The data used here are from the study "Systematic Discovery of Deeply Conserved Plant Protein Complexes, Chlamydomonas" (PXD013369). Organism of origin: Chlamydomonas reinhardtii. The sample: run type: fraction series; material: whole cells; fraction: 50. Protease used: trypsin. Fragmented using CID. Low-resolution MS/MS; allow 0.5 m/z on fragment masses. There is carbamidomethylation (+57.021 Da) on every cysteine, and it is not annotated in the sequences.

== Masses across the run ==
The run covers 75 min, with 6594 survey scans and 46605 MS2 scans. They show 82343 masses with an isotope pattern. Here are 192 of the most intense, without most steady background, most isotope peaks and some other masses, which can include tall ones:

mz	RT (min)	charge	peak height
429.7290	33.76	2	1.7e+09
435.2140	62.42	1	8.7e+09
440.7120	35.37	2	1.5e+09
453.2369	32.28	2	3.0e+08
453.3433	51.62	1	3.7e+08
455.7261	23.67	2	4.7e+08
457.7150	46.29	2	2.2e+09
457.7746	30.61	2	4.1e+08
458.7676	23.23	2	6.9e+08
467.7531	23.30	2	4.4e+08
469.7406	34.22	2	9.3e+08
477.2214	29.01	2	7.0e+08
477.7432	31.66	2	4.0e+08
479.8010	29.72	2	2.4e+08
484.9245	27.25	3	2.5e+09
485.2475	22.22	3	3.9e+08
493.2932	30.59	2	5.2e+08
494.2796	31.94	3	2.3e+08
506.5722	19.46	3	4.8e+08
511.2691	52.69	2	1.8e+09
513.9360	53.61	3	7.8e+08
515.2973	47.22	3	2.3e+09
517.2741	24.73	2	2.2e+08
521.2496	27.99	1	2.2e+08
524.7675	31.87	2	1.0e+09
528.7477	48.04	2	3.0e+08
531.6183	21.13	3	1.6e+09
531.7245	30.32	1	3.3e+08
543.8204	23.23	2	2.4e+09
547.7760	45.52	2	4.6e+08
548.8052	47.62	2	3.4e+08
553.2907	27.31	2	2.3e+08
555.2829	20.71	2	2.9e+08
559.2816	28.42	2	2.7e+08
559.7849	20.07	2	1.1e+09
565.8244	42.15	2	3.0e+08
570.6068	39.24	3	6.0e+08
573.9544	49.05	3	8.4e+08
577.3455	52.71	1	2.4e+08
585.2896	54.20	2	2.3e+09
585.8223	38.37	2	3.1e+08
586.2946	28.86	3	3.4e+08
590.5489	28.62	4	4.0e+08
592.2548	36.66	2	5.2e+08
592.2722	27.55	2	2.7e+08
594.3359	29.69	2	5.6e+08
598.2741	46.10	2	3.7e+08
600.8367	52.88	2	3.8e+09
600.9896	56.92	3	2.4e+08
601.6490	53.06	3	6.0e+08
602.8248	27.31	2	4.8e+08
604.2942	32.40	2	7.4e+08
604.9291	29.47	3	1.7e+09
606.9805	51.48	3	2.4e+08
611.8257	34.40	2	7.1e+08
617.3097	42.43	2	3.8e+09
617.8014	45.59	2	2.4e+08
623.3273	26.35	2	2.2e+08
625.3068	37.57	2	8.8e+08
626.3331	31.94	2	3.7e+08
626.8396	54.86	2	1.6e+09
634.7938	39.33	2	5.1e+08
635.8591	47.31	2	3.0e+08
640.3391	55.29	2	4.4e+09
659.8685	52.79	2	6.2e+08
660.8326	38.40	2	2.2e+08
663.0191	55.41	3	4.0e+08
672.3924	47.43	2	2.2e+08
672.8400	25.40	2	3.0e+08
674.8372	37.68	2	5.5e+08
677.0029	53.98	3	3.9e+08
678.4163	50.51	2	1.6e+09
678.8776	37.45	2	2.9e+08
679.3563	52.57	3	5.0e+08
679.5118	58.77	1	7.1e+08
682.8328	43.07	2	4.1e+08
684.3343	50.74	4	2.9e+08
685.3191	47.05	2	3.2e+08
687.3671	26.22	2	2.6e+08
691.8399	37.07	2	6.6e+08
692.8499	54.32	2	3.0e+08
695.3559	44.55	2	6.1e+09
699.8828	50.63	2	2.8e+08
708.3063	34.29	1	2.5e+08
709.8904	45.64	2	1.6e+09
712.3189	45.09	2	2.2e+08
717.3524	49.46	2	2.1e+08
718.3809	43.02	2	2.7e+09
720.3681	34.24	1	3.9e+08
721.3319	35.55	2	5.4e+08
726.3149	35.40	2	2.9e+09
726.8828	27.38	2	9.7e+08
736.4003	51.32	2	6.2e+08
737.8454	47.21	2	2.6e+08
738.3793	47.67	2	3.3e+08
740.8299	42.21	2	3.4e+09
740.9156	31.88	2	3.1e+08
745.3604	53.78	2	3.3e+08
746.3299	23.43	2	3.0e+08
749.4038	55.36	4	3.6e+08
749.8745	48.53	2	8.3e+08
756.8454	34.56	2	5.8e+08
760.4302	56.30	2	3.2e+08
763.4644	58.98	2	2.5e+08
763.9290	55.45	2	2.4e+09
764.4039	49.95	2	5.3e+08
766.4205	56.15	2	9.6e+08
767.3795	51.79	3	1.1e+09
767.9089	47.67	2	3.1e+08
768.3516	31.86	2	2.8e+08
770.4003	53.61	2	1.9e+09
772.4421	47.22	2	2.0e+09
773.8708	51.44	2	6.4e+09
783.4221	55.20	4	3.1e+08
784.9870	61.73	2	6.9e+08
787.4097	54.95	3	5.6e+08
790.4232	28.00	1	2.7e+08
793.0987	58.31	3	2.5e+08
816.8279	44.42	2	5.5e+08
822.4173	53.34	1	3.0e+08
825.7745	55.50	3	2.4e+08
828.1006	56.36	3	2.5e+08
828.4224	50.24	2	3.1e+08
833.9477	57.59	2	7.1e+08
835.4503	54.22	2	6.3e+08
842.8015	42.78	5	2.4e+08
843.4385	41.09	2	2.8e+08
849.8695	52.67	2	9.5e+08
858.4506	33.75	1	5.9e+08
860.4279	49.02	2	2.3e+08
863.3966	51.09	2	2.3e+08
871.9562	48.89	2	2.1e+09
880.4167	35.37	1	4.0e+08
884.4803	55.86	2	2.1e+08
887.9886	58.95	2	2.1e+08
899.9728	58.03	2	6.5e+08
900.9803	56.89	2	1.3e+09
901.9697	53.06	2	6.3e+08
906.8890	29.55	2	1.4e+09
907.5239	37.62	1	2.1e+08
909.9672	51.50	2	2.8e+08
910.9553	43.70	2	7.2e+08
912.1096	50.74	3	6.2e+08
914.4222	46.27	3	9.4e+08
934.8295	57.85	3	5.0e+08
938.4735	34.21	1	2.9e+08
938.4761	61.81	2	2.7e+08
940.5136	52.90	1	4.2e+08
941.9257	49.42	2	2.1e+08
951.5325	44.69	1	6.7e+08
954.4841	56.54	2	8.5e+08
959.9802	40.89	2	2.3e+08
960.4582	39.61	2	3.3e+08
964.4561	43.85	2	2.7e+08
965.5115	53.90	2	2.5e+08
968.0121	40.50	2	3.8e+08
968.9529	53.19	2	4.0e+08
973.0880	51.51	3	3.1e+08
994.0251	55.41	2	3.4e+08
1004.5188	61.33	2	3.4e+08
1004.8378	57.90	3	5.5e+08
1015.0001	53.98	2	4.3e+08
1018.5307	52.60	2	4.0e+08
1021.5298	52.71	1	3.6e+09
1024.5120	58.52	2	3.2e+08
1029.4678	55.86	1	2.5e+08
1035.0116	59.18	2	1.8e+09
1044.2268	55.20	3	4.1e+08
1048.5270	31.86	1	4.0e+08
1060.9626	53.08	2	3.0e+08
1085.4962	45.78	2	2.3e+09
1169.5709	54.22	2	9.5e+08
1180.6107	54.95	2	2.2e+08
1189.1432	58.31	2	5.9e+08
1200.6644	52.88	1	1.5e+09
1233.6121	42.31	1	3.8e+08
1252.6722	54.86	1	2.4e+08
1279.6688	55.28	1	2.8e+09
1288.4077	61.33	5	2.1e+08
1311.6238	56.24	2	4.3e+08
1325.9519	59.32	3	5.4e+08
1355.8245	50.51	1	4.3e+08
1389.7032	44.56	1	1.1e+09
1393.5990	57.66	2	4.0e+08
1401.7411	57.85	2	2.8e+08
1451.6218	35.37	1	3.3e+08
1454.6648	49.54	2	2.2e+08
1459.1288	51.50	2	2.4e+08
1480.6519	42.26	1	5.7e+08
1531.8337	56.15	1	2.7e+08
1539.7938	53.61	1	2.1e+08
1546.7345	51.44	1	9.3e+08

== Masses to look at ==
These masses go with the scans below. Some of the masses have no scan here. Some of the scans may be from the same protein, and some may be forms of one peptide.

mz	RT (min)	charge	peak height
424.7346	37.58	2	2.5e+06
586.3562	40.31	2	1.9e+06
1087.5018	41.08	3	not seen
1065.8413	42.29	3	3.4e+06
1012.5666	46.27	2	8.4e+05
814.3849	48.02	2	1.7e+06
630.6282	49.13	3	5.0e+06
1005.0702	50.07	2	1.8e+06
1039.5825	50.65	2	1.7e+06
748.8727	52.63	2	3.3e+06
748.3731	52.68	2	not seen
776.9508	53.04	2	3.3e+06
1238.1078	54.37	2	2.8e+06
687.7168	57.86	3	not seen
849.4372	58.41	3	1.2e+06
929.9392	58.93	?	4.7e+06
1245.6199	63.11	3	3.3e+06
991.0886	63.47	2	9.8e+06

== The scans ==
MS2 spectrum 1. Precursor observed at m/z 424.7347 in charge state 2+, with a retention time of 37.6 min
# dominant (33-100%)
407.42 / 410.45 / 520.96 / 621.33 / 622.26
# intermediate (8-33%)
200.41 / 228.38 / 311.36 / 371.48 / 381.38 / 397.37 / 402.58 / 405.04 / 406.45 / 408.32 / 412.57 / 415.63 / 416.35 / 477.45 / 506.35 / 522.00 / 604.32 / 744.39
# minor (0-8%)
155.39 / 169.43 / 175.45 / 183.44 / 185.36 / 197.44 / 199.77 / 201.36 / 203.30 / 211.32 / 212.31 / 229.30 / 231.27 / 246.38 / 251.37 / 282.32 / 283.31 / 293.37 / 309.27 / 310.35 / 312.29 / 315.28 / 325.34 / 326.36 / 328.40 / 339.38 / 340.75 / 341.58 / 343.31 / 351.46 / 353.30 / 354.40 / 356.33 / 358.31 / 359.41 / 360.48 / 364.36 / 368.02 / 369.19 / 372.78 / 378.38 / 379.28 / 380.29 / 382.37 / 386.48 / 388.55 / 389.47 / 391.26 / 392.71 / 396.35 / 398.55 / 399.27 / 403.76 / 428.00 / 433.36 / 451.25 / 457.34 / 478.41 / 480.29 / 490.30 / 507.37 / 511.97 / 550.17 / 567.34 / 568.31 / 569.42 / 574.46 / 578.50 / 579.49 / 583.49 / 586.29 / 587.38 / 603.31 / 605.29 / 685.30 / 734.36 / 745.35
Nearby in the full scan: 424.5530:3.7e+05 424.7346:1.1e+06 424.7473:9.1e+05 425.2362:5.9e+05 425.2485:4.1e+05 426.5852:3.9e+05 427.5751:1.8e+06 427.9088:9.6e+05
Ranking:
1. NLDFIAR, secure
Protein: Uncharacterized protein (CHLRE_10g456250v5, A8I0I4)
Ion assignments:
200.41 a2
211.32 b2-NH3
228.38 b2
246.38 y2
311.36 y5++
325.34 b3-H2O
326.36 b3-NH3
343.31 b3
359.41 y3
360.48 y3 iso1
415.63 precursor-H2O++
490.30 b4
506.35 y4
507.37 y4 iso1
604.32 y5-NH3
605.29 y5-NH3 iso1
621.33 y5
622.26 y5 iso1

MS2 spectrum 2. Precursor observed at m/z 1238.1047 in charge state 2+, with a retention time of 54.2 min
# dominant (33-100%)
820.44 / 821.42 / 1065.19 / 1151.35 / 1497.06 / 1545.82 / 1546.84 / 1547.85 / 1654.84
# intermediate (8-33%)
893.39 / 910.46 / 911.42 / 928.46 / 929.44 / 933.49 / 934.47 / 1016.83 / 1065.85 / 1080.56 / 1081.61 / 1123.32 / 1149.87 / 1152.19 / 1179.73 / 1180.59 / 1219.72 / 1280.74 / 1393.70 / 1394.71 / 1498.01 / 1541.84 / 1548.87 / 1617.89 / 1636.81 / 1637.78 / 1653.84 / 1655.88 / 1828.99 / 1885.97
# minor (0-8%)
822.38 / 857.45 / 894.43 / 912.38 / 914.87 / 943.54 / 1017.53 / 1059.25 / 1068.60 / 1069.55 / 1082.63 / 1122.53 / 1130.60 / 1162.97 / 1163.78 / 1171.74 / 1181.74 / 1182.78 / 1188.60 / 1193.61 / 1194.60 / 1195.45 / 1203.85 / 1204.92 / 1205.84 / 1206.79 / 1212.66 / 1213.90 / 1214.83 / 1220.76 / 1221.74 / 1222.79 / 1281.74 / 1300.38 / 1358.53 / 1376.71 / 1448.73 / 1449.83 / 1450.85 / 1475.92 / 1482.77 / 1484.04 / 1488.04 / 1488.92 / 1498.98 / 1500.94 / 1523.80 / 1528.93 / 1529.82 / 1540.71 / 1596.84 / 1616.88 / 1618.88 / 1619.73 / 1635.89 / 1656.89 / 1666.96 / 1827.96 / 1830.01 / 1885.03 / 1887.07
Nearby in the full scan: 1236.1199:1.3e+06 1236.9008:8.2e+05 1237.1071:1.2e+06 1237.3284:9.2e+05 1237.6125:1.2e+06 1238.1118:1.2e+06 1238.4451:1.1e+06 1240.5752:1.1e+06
Ranking:
1. TAGPDFGPNAPPATVFLPN[Deamidated]DEAFK at M+1, uncertain
2. TAGPDFGPN[Deamidated]APPATVFLPNDEAFK at M+1, outside chance
3. TAGPDFGPNAPPATVFLPNDEAFK at M+2, outside chance
Protein: FAS1 domain-containing protein (CHLRE_06g278170v5, A0A2K3DP33)
Ion assignments, assuming the first:
821.42 y7
822.38 y7 iso1
857.45 b9
910.46 b10-H2O
928.46 b10
934.47 y8
943.54 y18++
1081.61 y9
1082.63 y9 iso1
1122.53 b12
1123.32 y21++
1151.35 y22++
1180.59 y10
1181.74 y10 iso1
1193.61 b13
1194.60 b13 iso1
1376.71 b15-NH3
1393.70 b15
1449.83 y13
1450.85 y13 iso1
1523.80 b16-NH3
1540.71 b16
1546.84 y14
1547.85 y14 iso1
1617.89 y15
1618.88 y15 iso1
1635.89 b17-H2O
1636.81 b17-NH3
1637.78 b17-NH3 iso1
1653.84 b17
1828.99 y17
1830.01 y17 iso1
1885.97 y18
1887.07 y18 iso1

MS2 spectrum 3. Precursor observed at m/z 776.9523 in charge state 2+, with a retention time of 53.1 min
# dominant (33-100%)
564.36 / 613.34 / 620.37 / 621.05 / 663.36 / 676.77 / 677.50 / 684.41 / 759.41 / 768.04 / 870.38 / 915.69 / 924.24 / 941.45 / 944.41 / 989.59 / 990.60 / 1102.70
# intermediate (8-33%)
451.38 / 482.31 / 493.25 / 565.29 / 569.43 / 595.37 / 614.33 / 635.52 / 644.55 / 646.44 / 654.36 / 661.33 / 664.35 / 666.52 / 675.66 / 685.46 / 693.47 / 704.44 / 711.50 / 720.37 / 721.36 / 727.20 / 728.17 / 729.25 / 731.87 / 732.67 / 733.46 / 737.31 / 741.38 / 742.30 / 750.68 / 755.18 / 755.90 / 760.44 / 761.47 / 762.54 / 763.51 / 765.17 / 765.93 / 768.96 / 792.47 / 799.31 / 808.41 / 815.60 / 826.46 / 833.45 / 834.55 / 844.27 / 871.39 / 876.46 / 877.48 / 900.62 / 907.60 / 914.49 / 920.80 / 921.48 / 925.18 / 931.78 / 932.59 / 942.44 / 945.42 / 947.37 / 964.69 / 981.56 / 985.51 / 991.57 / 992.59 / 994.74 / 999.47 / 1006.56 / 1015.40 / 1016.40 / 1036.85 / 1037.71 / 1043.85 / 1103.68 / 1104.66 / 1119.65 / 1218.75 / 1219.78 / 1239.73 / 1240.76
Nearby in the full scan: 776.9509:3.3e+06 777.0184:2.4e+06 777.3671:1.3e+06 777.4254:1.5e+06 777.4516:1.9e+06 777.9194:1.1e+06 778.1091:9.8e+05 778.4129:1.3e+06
Ranking:
1. SIIHIIDDVIVSTK, secure
Protein: FAS1 domain-containing protein (CHLRE_06g278170v5, A0A2K3DP33)
Ion assignments:
451.38 b4
564.36 b5
565.29 b5 iso1
620.37 y11++
646.44 y6
677.50 b6
768.04 precursor-H2O++
792.47 b7
876.46 y8
877.48 y8 iso1
907.60 b8
989.59 y9
990.60 y9 iso1
1006.56 b9
1102.70 y10
1103.68 y10 iso1
1119.65 b10
1218.75 b11
1219.78 b11 iso1
1239.73 y11
1240.76 y11 iso1

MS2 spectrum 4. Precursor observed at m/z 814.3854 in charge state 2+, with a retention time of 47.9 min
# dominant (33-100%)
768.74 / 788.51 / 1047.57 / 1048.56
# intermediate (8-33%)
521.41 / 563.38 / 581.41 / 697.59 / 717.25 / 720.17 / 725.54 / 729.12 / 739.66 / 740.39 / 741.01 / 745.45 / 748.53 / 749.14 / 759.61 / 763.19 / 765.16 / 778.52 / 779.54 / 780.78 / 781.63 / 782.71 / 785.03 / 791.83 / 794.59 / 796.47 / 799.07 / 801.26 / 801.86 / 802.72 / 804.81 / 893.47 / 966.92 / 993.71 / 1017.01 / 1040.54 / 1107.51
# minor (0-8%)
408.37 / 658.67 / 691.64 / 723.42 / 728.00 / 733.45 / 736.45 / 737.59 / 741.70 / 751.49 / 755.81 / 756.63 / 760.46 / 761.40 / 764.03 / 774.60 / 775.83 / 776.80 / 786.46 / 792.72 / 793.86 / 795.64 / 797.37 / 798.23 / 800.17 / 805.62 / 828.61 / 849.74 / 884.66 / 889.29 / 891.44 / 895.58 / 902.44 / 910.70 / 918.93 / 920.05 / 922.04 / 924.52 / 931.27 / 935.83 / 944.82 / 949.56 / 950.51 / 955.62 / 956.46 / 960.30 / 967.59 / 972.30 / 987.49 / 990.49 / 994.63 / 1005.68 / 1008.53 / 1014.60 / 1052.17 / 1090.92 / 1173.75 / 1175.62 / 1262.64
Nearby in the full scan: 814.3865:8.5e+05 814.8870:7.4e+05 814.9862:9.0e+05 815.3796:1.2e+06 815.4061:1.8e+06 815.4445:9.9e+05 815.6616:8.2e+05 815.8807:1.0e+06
Ranking:
1. FSMSQPGCLVLTCK, secure
Protein: SH2 domain-containing protein (CHLRE_12g489150v5, A0A2K3D274)
Ion assignments:
408.37 y3
521.41 y4
563.38 b5-H2O
581.41 b5
697.59 y12++
717.25 b7-H2O
733.45 y6
741.01 y13++
893.47 y7
950.51 y8
990.49 b9-H2O
1008.53 b9
1047.57 y9
1048.56 y9 iso1
1107.51 b10
1175.62 y10
1262.64 y11

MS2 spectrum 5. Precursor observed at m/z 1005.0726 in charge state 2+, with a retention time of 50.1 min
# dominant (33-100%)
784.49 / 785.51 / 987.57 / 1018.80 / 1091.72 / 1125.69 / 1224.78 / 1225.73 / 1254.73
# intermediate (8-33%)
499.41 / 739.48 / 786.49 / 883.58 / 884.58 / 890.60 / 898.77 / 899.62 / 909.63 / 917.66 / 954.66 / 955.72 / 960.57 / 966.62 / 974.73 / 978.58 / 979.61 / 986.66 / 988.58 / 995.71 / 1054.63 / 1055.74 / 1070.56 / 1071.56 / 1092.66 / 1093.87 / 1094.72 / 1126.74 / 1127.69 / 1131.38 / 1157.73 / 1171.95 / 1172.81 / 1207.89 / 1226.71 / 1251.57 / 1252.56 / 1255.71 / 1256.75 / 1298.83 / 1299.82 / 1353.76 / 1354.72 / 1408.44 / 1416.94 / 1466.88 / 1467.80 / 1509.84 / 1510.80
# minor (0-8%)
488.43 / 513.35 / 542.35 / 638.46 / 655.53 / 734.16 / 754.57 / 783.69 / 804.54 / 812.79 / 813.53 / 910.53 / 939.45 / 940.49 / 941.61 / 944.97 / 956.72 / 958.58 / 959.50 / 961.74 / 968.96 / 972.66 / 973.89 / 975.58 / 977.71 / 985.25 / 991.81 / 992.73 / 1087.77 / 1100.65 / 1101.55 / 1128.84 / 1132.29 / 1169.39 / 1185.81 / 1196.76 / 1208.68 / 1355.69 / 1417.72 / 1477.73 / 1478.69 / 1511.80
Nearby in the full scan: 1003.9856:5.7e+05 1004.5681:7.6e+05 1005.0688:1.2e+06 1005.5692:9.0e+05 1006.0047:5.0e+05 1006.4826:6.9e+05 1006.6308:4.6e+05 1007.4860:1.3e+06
Ranking:
1. VLTEVIVYHAVPGMPLAAK at M+1, secure
Protein: FAS1 domain-containing protein (CHLRE_06g278170v5, A0A2K3DP33)
Ion assignments:
499.41 y5
542.35 b5
638.46 b6-NH3
655.53 b6
734.16 y14++
754.57 b7
783.69 y15++
784.49 y8
785.51 y8 iso1
883.58 y9
884.58 y9 iso1
898.77 y17++
917.66 b8
954.66 y10
955.72 y10 iso1
995.71 precursor-H2O++
1054.63 b9
1055.74 b9 iso1
1091.72 y11
1092.66 y11 iso1
1125.69 b10
1126.74 b10 iso1
1196.76 a11
1224.78 b11
1225.73 b11 iso1
1254.73 y12
1255.71 y12 iso1
1353.76 y13
1354.72 y13 iso1
1466.88 y14
1467.80 y14 iso1
1509.84 b14
1510.80 b14 iso1

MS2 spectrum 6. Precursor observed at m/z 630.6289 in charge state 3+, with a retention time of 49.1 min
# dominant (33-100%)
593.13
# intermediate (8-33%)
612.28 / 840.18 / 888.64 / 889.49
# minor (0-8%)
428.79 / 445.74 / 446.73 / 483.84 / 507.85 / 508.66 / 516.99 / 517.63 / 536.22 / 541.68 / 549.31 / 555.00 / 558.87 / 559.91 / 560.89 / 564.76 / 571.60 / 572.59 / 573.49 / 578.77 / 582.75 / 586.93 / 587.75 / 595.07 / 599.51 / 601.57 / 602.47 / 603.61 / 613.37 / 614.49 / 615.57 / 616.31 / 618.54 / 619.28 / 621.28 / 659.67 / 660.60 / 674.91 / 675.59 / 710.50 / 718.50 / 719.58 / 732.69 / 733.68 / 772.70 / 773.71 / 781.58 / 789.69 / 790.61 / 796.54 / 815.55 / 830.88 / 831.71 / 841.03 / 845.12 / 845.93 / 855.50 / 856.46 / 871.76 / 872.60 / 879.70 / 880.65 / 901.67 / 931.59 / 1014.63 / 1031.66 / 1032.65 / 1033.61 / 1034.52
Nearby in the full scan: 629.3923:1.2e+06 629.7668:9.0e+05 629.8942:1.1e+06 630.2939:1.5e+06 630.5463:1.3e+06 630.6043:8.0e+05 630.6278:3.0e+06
Ranking:
1. IPTNDFMSQHFNFYK at M+1, probable
Protein: Uncharacterized protein (CHLRE_10g456250v5, A8I0I4)
Ion assignments:
674.91 y10++
718.50 y5
719.58 y5 iso1
840.18 y13++
855.50 y6
856.46 y6 iso1
888.64 y14++

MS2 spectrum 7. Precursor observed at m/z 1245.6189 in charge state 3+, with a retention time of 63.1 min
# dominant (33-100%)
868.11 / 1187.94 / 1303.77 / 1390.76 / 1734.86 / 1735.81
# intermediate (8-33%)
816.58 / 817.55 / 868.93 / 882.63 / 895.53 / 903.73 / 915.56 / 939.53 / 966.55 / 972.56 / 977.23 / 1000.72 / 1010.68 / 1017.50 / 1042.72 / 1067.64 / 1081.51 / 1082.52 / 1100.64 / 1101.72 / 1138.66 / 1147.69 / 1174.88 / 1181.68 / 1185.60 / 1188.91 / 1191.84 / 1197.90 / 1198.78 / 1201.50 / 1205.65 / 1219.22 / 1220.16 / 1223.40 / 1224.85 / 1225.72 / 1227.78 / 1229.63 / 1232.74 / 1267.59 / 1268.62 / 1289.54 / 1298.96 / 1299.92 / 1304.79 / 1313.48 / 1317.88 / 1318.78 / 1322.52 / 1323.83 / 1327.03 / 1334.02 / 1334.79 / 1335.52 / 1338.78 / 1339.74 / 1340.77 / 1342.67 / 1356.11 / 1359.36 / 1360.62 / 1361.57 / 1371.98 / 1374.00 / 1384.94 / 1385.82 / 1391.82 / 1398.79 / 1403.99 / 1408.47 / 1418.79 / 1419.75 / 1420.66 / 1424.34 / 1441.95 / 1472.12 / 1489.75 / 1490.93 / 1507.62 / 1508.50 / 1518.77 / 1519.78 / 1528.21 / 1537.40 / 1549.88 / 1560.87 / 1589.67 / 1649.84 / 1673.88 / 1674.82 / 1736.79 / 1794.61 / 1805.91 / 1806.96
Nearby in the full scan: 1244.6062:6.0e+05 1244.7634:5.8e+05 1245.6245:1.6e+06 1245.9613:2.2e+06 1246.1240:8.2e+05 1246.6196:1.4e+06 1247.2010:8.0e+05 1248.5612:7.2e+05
Ranking:
1. ALAAGLGNQVATANSPLTMFAPNNAAWAAFESMLNAK at M+1, outside chance
2. ALAAGLGNQVATANSPLTMFAPNN[Deamidated]AAWAAFESMLNAK, outside chance
3. ALAAGLGNQVATANSPLTMFAPN[Deamidated]NAAWAAFESMLNAK, outside chance
4. ALAAGLGNQVATAN[Deamidated]SPLTMFAPNNAAWAAFESMLNAK, outside chance
Protein: FAS1 domain-containing protein (CHLRE_06g278170v5, A0A2K3DP33)
Ion assignments, assuming the first:
868.11 y16++
895.53 b10
939.53 y8
966.55 b11
977.23 y18++
1000.72 b21++
1010.68 y9
1042.72 y19++
1067.64 b12
1081.51 y10
1082.52 y10 iso1
1138.66 b13
1198.78 b25++
1267.59 y11
1268.62 y11 iso1
1298.96 y24++
1338.78 y12
1339.74 b15
1340.77 b15 iso1
1384.94 y26++
1418.79 b16-H2O
1549.88 b17
1734.86 y16
1735.81 y16 iso1
1794.61 b36++
1805.91 y17
1806.96 y17 iso1

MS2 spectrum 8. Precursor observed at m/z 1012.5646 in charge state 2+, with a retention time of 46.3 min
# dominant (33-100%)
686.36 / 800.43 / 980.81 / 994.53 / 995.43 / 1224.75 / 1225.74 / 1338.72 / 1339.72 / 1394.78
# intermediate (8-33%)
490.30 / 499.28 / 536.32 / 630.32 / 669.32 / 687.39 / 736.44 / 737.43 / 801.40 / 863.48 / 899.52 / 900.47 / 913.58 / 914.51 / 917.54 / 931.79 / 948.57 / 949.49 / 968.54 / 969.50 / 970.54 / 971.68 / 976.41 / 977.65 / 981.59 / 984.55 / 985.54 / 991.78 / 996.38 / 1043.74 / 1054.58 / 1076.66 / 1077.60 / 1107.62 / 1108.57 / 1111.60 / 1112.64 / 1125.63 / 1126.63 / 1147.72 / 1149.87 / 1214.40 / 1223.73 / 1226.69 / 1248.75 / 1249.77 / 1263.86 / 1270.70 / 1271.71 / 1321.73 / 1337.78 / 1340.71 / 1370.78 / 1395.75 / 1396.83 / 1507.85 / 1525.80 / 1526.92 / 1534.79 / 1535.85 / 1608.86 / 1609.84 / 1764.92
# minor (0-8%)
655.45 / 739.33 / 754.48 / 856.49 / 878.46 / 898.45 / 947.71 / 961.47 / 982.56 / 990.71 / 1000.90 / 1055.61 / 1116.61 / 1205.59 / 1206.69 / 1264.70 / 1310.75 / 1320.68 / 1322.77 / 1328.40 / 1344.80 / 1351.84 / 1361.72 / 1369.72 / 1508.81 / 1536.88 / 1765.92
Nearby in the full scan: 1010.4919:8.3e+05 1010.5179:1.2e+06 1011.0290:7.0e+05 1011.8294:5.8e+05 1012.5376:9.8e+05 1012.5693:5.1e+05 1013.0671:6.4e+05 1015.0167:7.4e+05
Ranking:
1. VLTEVIVYHAVP[Oxidation]GMPLAAK, uncertain
2. VLTEVIVYHAVPGM[Oxidation]PLAAK, uncertain
Protein: FAS1 domain-containing protein (CHLRE_06g278170v5, A0A2K3DP33)
Ion assignments, assuming the first:
499.28 y5
630.32 y6
655.45 b6
669.32 y7-H2O or b12++
736.44 b7-H2O
737.43 b7-H2O iso1
754.48 b7
800.43 y8
801.40 y8 iso1
899.52 y9 or b8-H2O
917.54 b8
970.54 y10
971.68 y10 iso1
1054.58 b9
1055.61 b9 iso1
1107.62 y11
1108.57 y11 iso1
1125.63 b10
1126.63 b10 iso1
1206.69 b11-H2O
1224.75 b11
1225.74 b11 iso1
1270.70 y12
1271.71 y12 iso1
1337.78 b12
1369.72 y13
1394.78 b13
1395.75 b13 iso1
1507.85 b14-H2O
1525.80 b14
1526.92 b14 iso1

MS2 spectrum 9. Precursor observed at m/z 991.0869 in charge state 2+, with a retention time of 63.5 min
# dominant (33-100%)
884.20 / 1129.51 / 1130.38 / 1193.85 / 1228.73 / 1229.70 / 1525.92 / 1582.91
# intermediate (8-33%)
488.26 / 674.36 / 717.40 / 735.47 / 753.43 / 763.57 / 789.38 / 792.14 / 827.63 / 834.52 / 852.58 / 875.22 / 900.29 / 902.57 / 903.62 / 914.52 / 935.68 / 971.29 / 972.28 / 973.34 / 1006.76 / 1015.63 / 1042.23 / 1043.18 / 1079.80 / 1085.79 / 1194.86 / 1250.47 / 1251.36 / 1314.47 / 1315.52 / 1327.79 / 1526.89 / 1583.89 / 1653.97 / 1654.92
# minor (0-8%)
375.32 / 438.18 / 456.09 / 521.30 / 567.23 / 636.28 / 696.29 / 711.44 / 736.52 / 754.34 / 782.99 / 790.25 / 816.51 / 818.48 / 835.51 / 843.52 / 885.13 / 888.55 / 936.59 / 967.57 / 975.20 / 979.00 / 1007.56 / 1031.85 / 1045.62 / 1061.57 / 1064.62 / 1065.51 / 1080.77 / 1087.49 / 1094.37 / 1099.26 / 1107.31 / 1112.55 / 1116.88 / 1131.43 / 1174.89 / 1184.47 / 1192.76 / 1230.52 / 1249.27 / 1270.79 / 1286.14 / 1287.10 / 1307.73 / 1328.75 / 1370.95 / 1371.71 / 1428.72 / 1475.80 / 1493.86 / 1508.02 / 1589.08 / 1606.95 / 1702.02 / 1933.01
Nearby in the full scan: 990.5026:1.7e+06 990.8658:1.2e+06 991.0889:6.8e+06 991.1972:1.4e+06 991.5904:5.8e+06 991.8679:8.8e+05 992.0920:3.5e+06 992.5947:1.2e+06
Ranking:
1. TILAGPTVVNIIDSVLLSR, secure
Protein: FAS1 domain-containing protein (CHLRE_06g278170v5, A0A2K3DP33)
Ion assignments:
375.32 y3
438.18 b5-H2O
488.26 y4
636.28 b7-H2O
674.36 y6
735.47 b8-H2O
736.52 b8-H2O iso1
753.43 b8
754.34 b8 iso1
763.57 y14++
789.38 y7
790.25 y7 iso1
792.14 y15++
827.63 y16++
834.52 b9-H2O
852.58 b9
875.22 y17-H2O++
884.20 y17++
902.57 y8
903.62 y8 iso1
1015.63 y9
1061.57 b11-H2O
1112.55 y10-NH3
1129.51 y10
1130.38 y10 iso1
1192.76 b12
1228.73 y11
1229.70 y11 iso1
1307.73 b13
1327.79 y12
1328.75 y12 iso1
1475.80 b15-H2O
1493.86 b15
1508.02 y14-H2O
1525.92 y14
1526.89 y14 iso1
1582.91 y15
1583.89 y15 iso1
1589.08 b16-H2O
1606.95 b16
1653.97 y16
1654.92 y16 iso1
1702.02 b17-H2O

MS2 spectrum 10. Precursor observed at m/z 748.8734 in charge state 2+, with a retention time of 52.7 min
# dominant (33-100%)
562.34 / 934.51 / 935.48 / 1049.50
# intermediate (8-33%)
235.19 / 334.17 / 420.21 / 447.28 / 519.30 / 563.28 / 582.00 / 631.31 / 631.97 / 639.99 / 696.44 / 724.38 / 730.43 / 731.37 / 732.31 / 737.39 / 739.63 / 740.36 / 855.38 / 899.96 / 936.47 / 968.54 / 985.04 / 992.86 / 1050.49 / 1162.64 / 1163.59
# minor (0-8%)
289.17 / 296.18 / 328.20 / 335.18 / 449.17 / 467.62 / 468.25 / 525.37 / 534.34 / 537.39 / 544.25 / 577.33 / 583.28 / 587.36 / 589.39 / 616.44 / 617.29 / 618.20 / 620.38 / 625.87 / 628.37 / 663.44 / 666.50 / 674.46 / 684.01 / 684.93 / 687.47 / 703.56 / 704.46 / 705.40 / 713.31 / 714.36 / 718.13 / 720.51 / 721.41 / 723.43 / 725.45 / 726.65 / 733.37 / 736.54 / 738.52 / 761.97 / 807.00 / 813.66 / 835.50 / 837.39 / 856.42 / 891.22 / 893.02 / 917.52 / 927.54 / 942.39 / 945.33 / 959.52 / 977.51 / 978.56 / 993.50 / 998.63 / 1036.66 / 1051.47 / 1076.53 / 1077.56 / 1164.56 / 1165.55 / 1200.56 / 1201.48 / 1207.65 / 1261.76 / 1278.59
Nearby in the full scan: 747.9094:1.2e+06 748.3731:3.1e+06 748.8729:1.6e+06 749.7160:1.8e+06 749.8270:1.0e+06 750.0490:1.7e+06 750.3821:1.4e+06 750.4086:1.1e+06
Ranking:
1. SFVLDPNGFVMNR at M+1, secure
Protein: Uncharacterized protein (CHLRE_10g456250v5, A8I0I4)
Ion assignments:
235.19 b2
289.17 y2
334.17 b3
420.21 y3
447.28 b4
519.30 y4
534.34 a5
544.25 b5-H2O
562.34 b5
563.28 b5 iso1
582.00 y10++
631.31 y11++ or a6
666.50 y5
723.43 y6
739.63 precursor-H2O++
837.39 y7
917.52 y8-NH3
934.51 y8
935.48 y8 iso1
959.52 b9-H2O
977.51 b9
978.56 b9 iso1
1049.50 y9
1050.49 y9 iso1
1076.53 b10
1077.56 b10 iso1
1162.64 y10
1163.59 y10 iso1
1207.65 b11

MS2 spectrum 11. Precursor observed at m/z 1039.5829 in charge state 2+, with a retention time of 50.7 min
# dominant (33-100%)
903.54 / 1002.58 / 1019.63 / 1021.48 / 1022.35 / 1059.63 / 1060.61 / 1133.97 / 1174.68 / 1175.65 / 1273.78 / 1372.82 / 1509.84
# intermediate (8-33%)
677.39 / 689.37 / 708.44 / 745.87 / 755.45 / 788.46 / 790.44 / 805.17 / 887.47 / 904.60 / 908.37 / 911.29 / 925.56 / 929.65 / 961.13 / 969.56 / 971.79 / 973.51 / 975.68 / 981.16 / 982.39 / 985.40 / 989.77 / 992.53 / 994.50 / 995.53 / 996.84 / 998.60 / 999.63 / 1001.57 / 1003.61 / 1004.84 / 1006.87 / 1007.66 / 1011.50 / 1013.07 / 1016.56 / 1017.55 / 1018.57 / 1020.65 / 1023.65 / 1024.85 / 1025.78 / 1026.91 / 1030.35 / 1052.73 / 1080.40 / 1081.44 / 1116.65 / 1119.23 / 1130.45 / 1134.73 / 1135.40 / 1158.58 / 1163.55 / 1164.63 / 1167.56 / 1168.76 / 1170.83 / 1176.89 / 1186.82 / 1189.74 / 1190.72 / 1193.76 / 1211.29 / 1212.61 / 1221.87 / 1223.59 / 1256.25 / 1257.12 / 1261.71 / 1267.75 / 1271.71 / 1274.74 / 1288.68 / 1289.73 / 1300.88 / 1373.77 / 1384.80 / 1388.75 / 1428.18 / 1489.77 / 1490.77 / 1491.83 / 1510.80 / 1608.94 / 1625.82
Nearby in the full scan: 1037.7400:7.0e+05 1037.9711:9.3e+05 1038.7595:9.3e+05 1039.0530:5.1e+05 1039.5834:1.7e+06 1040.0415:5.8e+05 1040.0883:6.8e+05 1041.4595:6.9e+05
Ranking:
1. QELVVHVVDGVLITTQTAR, secure
Protein: FAS1 domain-containing protein (CHLRE_06g278170v5, A0A2K3DP33)
Ion assignments:
677.39 y6
689.37 b6-NH3
755.45 y14++
788.46 b7-NH3
790.44 y7
805.17 y15++
887.47 b8-NH3
903.54 y8
975.68 y18++
1001.57 b9-H2O
1002.58 y9
1003.61 y9 iso1
1019.63 b9
1020.65 b9 iso1
1059.63 y10
1060.61 y10 iso1
1174.68 y11
1271.71 b12-NH3
1273.78 y12
1274.74 y12 iso1
1288.68 b12
1289.73 b12 iso1
1372.82 y13
1373.77 y13 iso1
1384.80 b13-NH3
1509.84 y14
1510.80 y14 iso1
1608.94 y15

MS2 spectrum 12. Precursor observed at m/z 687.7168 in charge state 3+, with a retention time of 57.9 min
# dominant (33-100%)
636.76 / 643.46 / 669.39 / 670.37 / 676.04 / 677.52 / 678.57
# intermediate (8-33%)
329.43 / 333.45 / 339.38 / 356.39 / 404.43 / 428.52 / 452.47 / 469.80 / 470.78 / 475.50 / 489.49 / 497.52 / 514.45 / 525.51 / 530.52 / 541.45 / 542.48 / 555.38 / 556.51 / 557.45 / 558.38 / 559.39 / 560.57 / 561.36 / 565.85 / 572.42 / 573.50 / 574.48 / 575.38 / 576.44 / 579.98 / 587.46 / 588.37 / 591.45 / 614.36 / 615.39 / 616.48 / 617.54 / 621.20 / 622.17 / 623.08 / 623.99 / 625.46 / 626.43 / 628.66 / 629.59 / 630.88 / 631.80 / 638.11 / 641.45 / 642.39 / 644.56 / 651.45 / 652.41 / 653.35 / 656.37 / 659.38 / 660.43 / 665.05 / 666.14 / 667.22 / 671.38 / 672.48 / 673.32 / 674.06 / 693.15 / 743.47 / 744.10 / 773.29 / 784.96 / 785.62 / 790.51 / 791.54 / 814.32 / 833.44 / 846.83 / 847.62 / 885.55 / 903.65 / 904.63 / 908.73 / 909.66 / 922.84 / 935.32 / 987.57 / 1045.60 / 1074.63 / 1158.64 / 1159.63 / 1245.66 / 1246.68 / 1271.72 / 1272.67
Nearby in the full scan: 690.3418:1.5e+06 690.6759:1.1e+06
Against scan 11, the neutral mass is about 17.02 Da lighter. The peaks in common include that scan's y6, y7 and y8. Shifted by that mass: that scan's b12 to 1271.72.
Ranking:
1. [Gln->pyro-Glu]-QELVVHVVDGVLITTQTAR, probable
Protein: FAS1 domain-containing protein (CHLRE_06g278170v5, A0A2K3DP33)
Ion assignments:
475.50 y4
530.52 y10++ or b10++
559.39 y5-NH3
576.44 y5
579.98 b11++
636.76 b12++
677.52 y6
693.15 b13++
790.51 y7
791.54 y7 iso1
903.65 y8
904.63 y8 iso1
908.73 b17++
1158.64 b11
1159.63 b11 iso1
1271.72 b12
1272.67 b12 iso1

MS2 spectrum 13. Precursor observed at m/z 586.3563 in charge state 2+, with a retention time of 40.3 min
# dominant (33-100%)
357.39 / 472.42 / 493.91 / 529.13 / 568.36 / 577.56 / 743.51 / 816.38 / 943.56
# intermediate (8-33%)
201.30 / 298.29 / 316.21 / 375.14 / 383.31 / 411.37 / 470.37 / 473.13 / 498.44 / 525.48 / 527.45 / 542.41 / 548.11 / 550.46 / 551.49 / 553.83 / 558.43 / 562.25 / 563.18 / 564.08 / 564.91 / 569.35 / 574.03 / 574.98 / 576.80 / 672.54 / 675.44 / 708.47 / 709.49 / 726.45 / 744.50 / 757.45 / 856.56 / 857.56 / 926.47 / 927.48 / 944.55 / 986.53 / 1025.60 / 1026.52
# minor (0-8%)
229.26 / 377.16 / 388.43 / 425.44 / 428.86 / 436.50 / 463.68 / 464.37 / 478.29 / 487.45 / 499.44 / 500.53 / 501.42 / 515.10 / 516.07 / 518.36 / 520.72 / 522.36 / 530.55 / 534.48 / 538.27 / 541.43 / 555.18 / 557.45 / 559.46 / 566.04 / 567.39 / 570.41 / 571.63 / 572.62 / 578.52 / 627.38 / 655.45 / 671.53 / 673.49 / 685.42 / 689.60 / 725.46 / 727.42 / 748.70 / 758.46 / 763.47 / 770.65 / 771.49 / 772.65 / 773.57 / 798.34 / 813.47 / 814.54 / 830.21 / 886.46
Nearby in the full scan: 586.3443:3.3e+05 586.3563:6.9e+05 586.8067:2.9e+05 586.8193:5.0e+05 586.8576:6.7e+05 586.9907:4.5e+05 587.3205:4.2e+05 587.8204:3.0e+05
Ranking:
1. DLSIANAVLKK, secure
Protein: FAS1 domain-containing protein (CHLRE_06g278170v5, A0A2K3DP33)
Ion assignments:
201.30 a2
229.26 b2
316.21 b3
388.43 y3
428.86 y8++
470.37 y4-NH3
472.42 y9++
487.45 y4
529.13 y10++
541.43 y5-NH3
558.43 y5
559.46 y5 iso1
577.56 precursor-H2O++
655.45 y6-NH3
672.54 y6
673.49 y6 iso1
685.42 b7
725.46 y7-H2O
726.45 y7-NH3
743.51 y7
744.50 y7 iso1
856.56 y8
857.56 y8 iso1
943.56 y9
944.55 y9 iso1
1025.60 b10
1026.52 b10 iso1

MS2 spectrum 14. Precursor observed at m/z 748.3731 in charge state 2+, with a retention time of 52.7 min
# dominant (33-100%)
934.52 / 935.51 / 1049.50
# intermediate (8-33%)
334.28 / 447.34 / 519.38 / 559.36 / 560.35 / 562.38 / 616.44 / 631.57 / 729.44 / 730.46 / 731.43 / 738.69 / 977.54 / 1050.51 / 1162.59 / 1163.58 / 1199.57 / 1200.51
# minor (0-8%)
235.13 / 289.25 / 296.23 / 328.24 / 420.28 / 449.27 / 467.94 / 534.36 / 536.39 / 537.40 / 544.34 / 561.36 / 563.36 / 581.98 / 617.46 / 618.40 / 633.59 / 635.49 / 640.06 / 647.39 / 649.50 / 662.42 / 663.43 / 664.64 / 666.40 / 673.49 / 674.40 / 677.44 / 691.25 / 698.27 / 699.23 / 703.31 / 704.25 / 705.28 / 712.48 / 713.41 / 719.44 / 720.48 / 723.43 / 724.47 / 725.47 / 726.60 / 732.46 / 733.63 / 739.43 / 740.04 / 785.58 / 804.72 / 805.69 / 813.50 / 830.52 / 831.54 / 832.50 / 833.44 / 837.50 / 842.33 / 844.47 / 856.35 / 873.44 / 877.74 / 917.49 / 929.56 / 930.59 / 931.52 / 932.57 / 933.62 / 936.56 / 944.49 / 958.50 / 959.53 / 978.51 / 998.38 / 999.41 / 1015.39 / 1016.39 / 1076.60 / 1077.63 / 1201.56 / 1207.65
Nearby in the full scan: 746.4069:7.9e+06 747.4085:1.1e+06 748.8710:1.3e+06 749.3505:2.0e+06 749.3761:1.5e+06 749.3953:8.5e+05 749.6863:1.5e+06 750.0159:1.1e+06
Ranking:
1. SFVLDPNGFVMNR, secure
Protein: Uncharacterized protein (CHLRE_10g456250v5, A8I0I4)
Ion assignments:
235.13 b2
289.25 y2
334.28 b3
420.28 y3
447.34 b4
519.38 y4
534.36 a5
544.34 b5-H2O
562.38 b5
563.36 b5 iso1
631.57 y11++
666.40 y5
723.43 y6
813.50 b8-NH3
830.52 b8
837.50 y7
917.49 y8-NH3
934.52 y8
935.51 y8 iso1
959.53 b9-H2O
977.54 b9
978.51 b9 iso1
1049.50 y9
1050.51 y9 iso1
1076.60 b10
1077.63 b10 iso1
1162.59 y10
1163.58 y10 iso1
1207.65 b11

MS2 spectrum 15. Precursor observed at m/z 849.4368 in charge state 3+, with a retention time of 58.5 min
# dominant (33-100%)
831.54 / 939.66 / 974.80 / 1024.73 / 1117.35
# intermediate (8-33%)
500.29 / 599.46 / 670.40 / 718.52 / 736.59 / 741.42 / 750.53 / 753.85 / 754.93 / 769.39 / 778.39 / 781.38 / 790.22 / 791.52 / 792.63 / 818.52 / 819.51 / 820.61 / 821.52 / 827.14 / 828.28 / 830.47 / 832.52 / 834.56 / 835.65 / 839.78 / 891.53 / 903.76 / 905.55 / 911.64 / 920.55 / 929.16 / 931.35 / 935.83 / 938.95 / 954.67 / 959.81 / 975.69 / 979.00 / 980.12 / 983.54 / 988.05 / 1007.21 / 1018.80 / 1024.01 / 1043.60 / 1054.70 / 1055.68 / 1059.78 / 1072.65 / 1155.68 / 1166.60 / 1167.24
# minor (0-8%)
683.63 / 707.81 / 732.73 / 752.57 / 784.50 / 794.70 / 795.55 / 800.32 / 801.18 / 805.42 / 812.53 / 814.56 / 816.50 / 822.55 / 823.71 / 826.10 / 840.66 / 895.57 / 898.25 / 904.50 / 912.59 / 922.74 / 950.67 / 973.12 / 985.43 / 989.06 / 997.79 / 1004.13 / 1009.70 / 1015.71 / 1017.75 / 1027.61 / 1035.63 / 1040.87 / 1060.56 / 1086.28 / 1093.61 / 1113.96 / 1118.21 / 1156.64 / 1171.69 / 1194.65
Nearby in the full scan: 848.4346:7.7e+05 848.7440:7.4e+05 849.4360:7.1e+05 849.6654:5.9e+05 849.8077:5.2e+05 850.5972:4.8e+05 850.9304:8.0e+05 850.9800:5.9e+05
Ranking:
1. VDVDAVAAVAEAAGITAMPTFHVYK, secure
Protein: Thioredoxin H-type (TRXH, P80028)
Ion assignments:
500.29 b5
670.40 b7
718.52 y13++ or b16-H2O++
741.42 b8
753.85 y14++ or b17-H2O++
818.52 y15++
891.53 y7
903.76 y17++
938.95 y18++
974.80 y19++
1024.01 y20++
1059.78 y21++
1117.35 y22++
1166.60 y23++
1194.65 y10

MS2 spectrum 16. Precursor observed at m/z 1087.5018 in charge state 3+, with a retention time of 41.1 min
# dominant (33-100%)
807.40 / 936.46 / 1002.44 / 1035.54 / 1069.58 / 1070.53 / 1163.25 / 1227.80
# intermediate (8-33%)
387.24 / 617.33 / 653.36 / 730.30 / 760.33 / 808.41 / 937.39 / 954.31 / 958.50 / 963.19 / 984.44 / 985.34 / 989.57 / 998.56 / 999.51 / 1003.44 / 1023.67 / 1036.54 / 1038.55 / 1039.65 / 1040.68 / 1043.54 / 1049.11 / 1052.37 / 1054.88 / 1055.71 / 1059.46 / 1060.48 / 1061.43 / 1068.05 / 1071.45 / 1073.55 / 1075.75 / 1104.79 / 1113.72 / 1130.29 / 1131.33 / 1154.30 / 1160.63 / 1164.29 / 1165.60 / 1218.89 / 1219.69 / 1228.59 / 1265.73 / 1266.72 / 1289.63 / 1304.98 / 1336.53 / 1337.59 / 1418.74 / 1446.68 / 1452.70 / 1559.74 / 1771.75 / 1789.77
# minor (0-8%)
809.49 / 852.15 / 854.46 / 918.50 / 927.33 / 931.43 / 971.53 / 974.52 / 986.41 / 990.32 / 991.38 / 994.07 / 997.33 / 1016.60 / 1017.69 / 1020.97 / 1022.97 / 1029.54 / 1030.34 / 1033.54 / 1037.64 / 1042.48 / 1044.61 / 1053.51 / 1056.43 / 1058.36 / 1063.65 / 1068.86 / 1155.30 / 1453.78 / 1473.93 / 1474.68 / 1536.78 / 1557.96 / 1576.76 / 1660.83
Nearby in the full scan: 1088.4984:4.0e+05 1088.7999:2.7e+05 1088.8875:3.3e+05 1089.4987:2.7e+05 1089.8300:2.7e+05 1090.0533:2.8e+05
Ranking:
1. EREDEQGSAPPEADAAAEAATEVEPGPGPSPAK, probable
Protein: USP domain-containing protein (CHLRE_17g721600v5, A0A2K3CQB8)
Ion assignments:
387.24 a3
653.36 y7
807.40 y9
808.41 y9 iso1
927.33 b18++
931.43 b8
936.46 y10
937.39 y10 iso1
963.19 b19++
984.44 b9-H2O
989.57 b20-H2O++
998.56 b20++
1002.44 b9
1003.44 b9 iso1
1035.54 y11
1036.54 y11 iso1
1049.11 b21++
1113.72 b22++
1130.29 y24++
1163.25 b23++
1165.60 y25++
1227.80 b24++
1265.73 y13
1266.72 y13 iso1
1304.98 b26++
1336.53 y14
1337.59 y14 iso1
1473.93 b30++
1536.78 y16
1660.83 y18-H2O

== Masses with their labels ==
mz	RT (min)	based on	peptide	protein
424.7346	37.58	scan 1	NLDFIAR	Uncharacterized protein (A8I0I4)
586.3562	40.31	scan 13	DLSIANAVLKK	FAS1 domain-containing protein (A0A2K3DP33)
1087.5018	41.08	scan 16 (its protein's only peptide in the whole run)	EREDEQGSAPPEADAAAEAATEVEPGPGPSPAK	USP domain-containing protein (A0A2K3CQB8) (rests on one peptide)
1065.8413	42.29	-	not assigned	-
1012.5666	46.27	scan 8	VLTEVIVYHAVP[Oxidation]GMPLAAK (site uncertain)	FAS1 domain-containing protein (A0A2K3DP33)
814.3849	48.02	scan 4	FSMSQPGCLVLTCK	SH2 domain-containing protein (A0A2K3D274)
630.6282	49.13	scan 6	IPTNDFMSQHFNFYK at M+1	Uncharacterized protein (A8I0I4)
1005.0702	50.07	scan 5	VLTEVIVYHAVPGMPLAAK at M+1	FAS1 domain-containing protein (A0A2K3DP33)
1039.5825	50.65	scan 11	QELVVHVVDGVLITTQTAR	FAS1 domain-containing protein (A0A2K3DP33)
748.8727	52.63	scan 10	SFVLDPNGFVMNR at M+1	Uncharacterized protein (A8I0I4)
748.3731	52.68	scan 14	SFVLDPNGFVMNR	Uncharacterized protein (A8I0I4)
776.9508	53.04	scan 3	SIIHIIDDVIVSTK	FAS1 domain-containing protein (A0A2K3DP33)
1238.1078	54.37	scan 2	TAGPDFGPNAPPATVFLPN[Deamidated]DEAFK at M+1 (uncertain)	FAS1 domain-containing protein (A0A2K3DP33)
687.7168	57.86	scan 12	[Gln->pyro-Glu]-QELVVHVVDGVLITTQTAR	FAS1 domain-containing protein (A0A2K3DP33)
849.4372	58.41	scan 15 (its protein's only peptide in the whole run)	VDVDAVAAVAEAAGITAMPTFHVYK	TRXH (rests on one peptide)
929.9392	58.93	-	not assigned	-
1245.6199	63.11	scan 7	ALAAGLGNQVATANSPLTMFAPNNAAWAAFESMLNAK at M+1 (uncertain)	FAS1 domain-containing protein (A0A2K3DP33)
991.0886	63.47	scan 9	TILAGPTVVNIIDSVLLSR	FAS1 domain-containing protein (A0A2K3DP33)

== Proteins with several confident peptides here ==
- Scans 1, 6, 10 and 14: 3 peptides of Uncharacterized protein (CHLRE_10g456250v5, A8I0I4). These scans cover residues 128-142, 191-197 and 202-214 of its 214 residues.
- Scans 2, 3, 5, 7, 8, 9, 11, 12 and 13: 7 peptides of FAS1 domain-containing protein (CHLRE_06g278170v5, A0A2K3DP33). These scans cover residues 65-99, 119-137, 351-369, 427-463, 540-558 and 1105-1118 of its 1299 residues.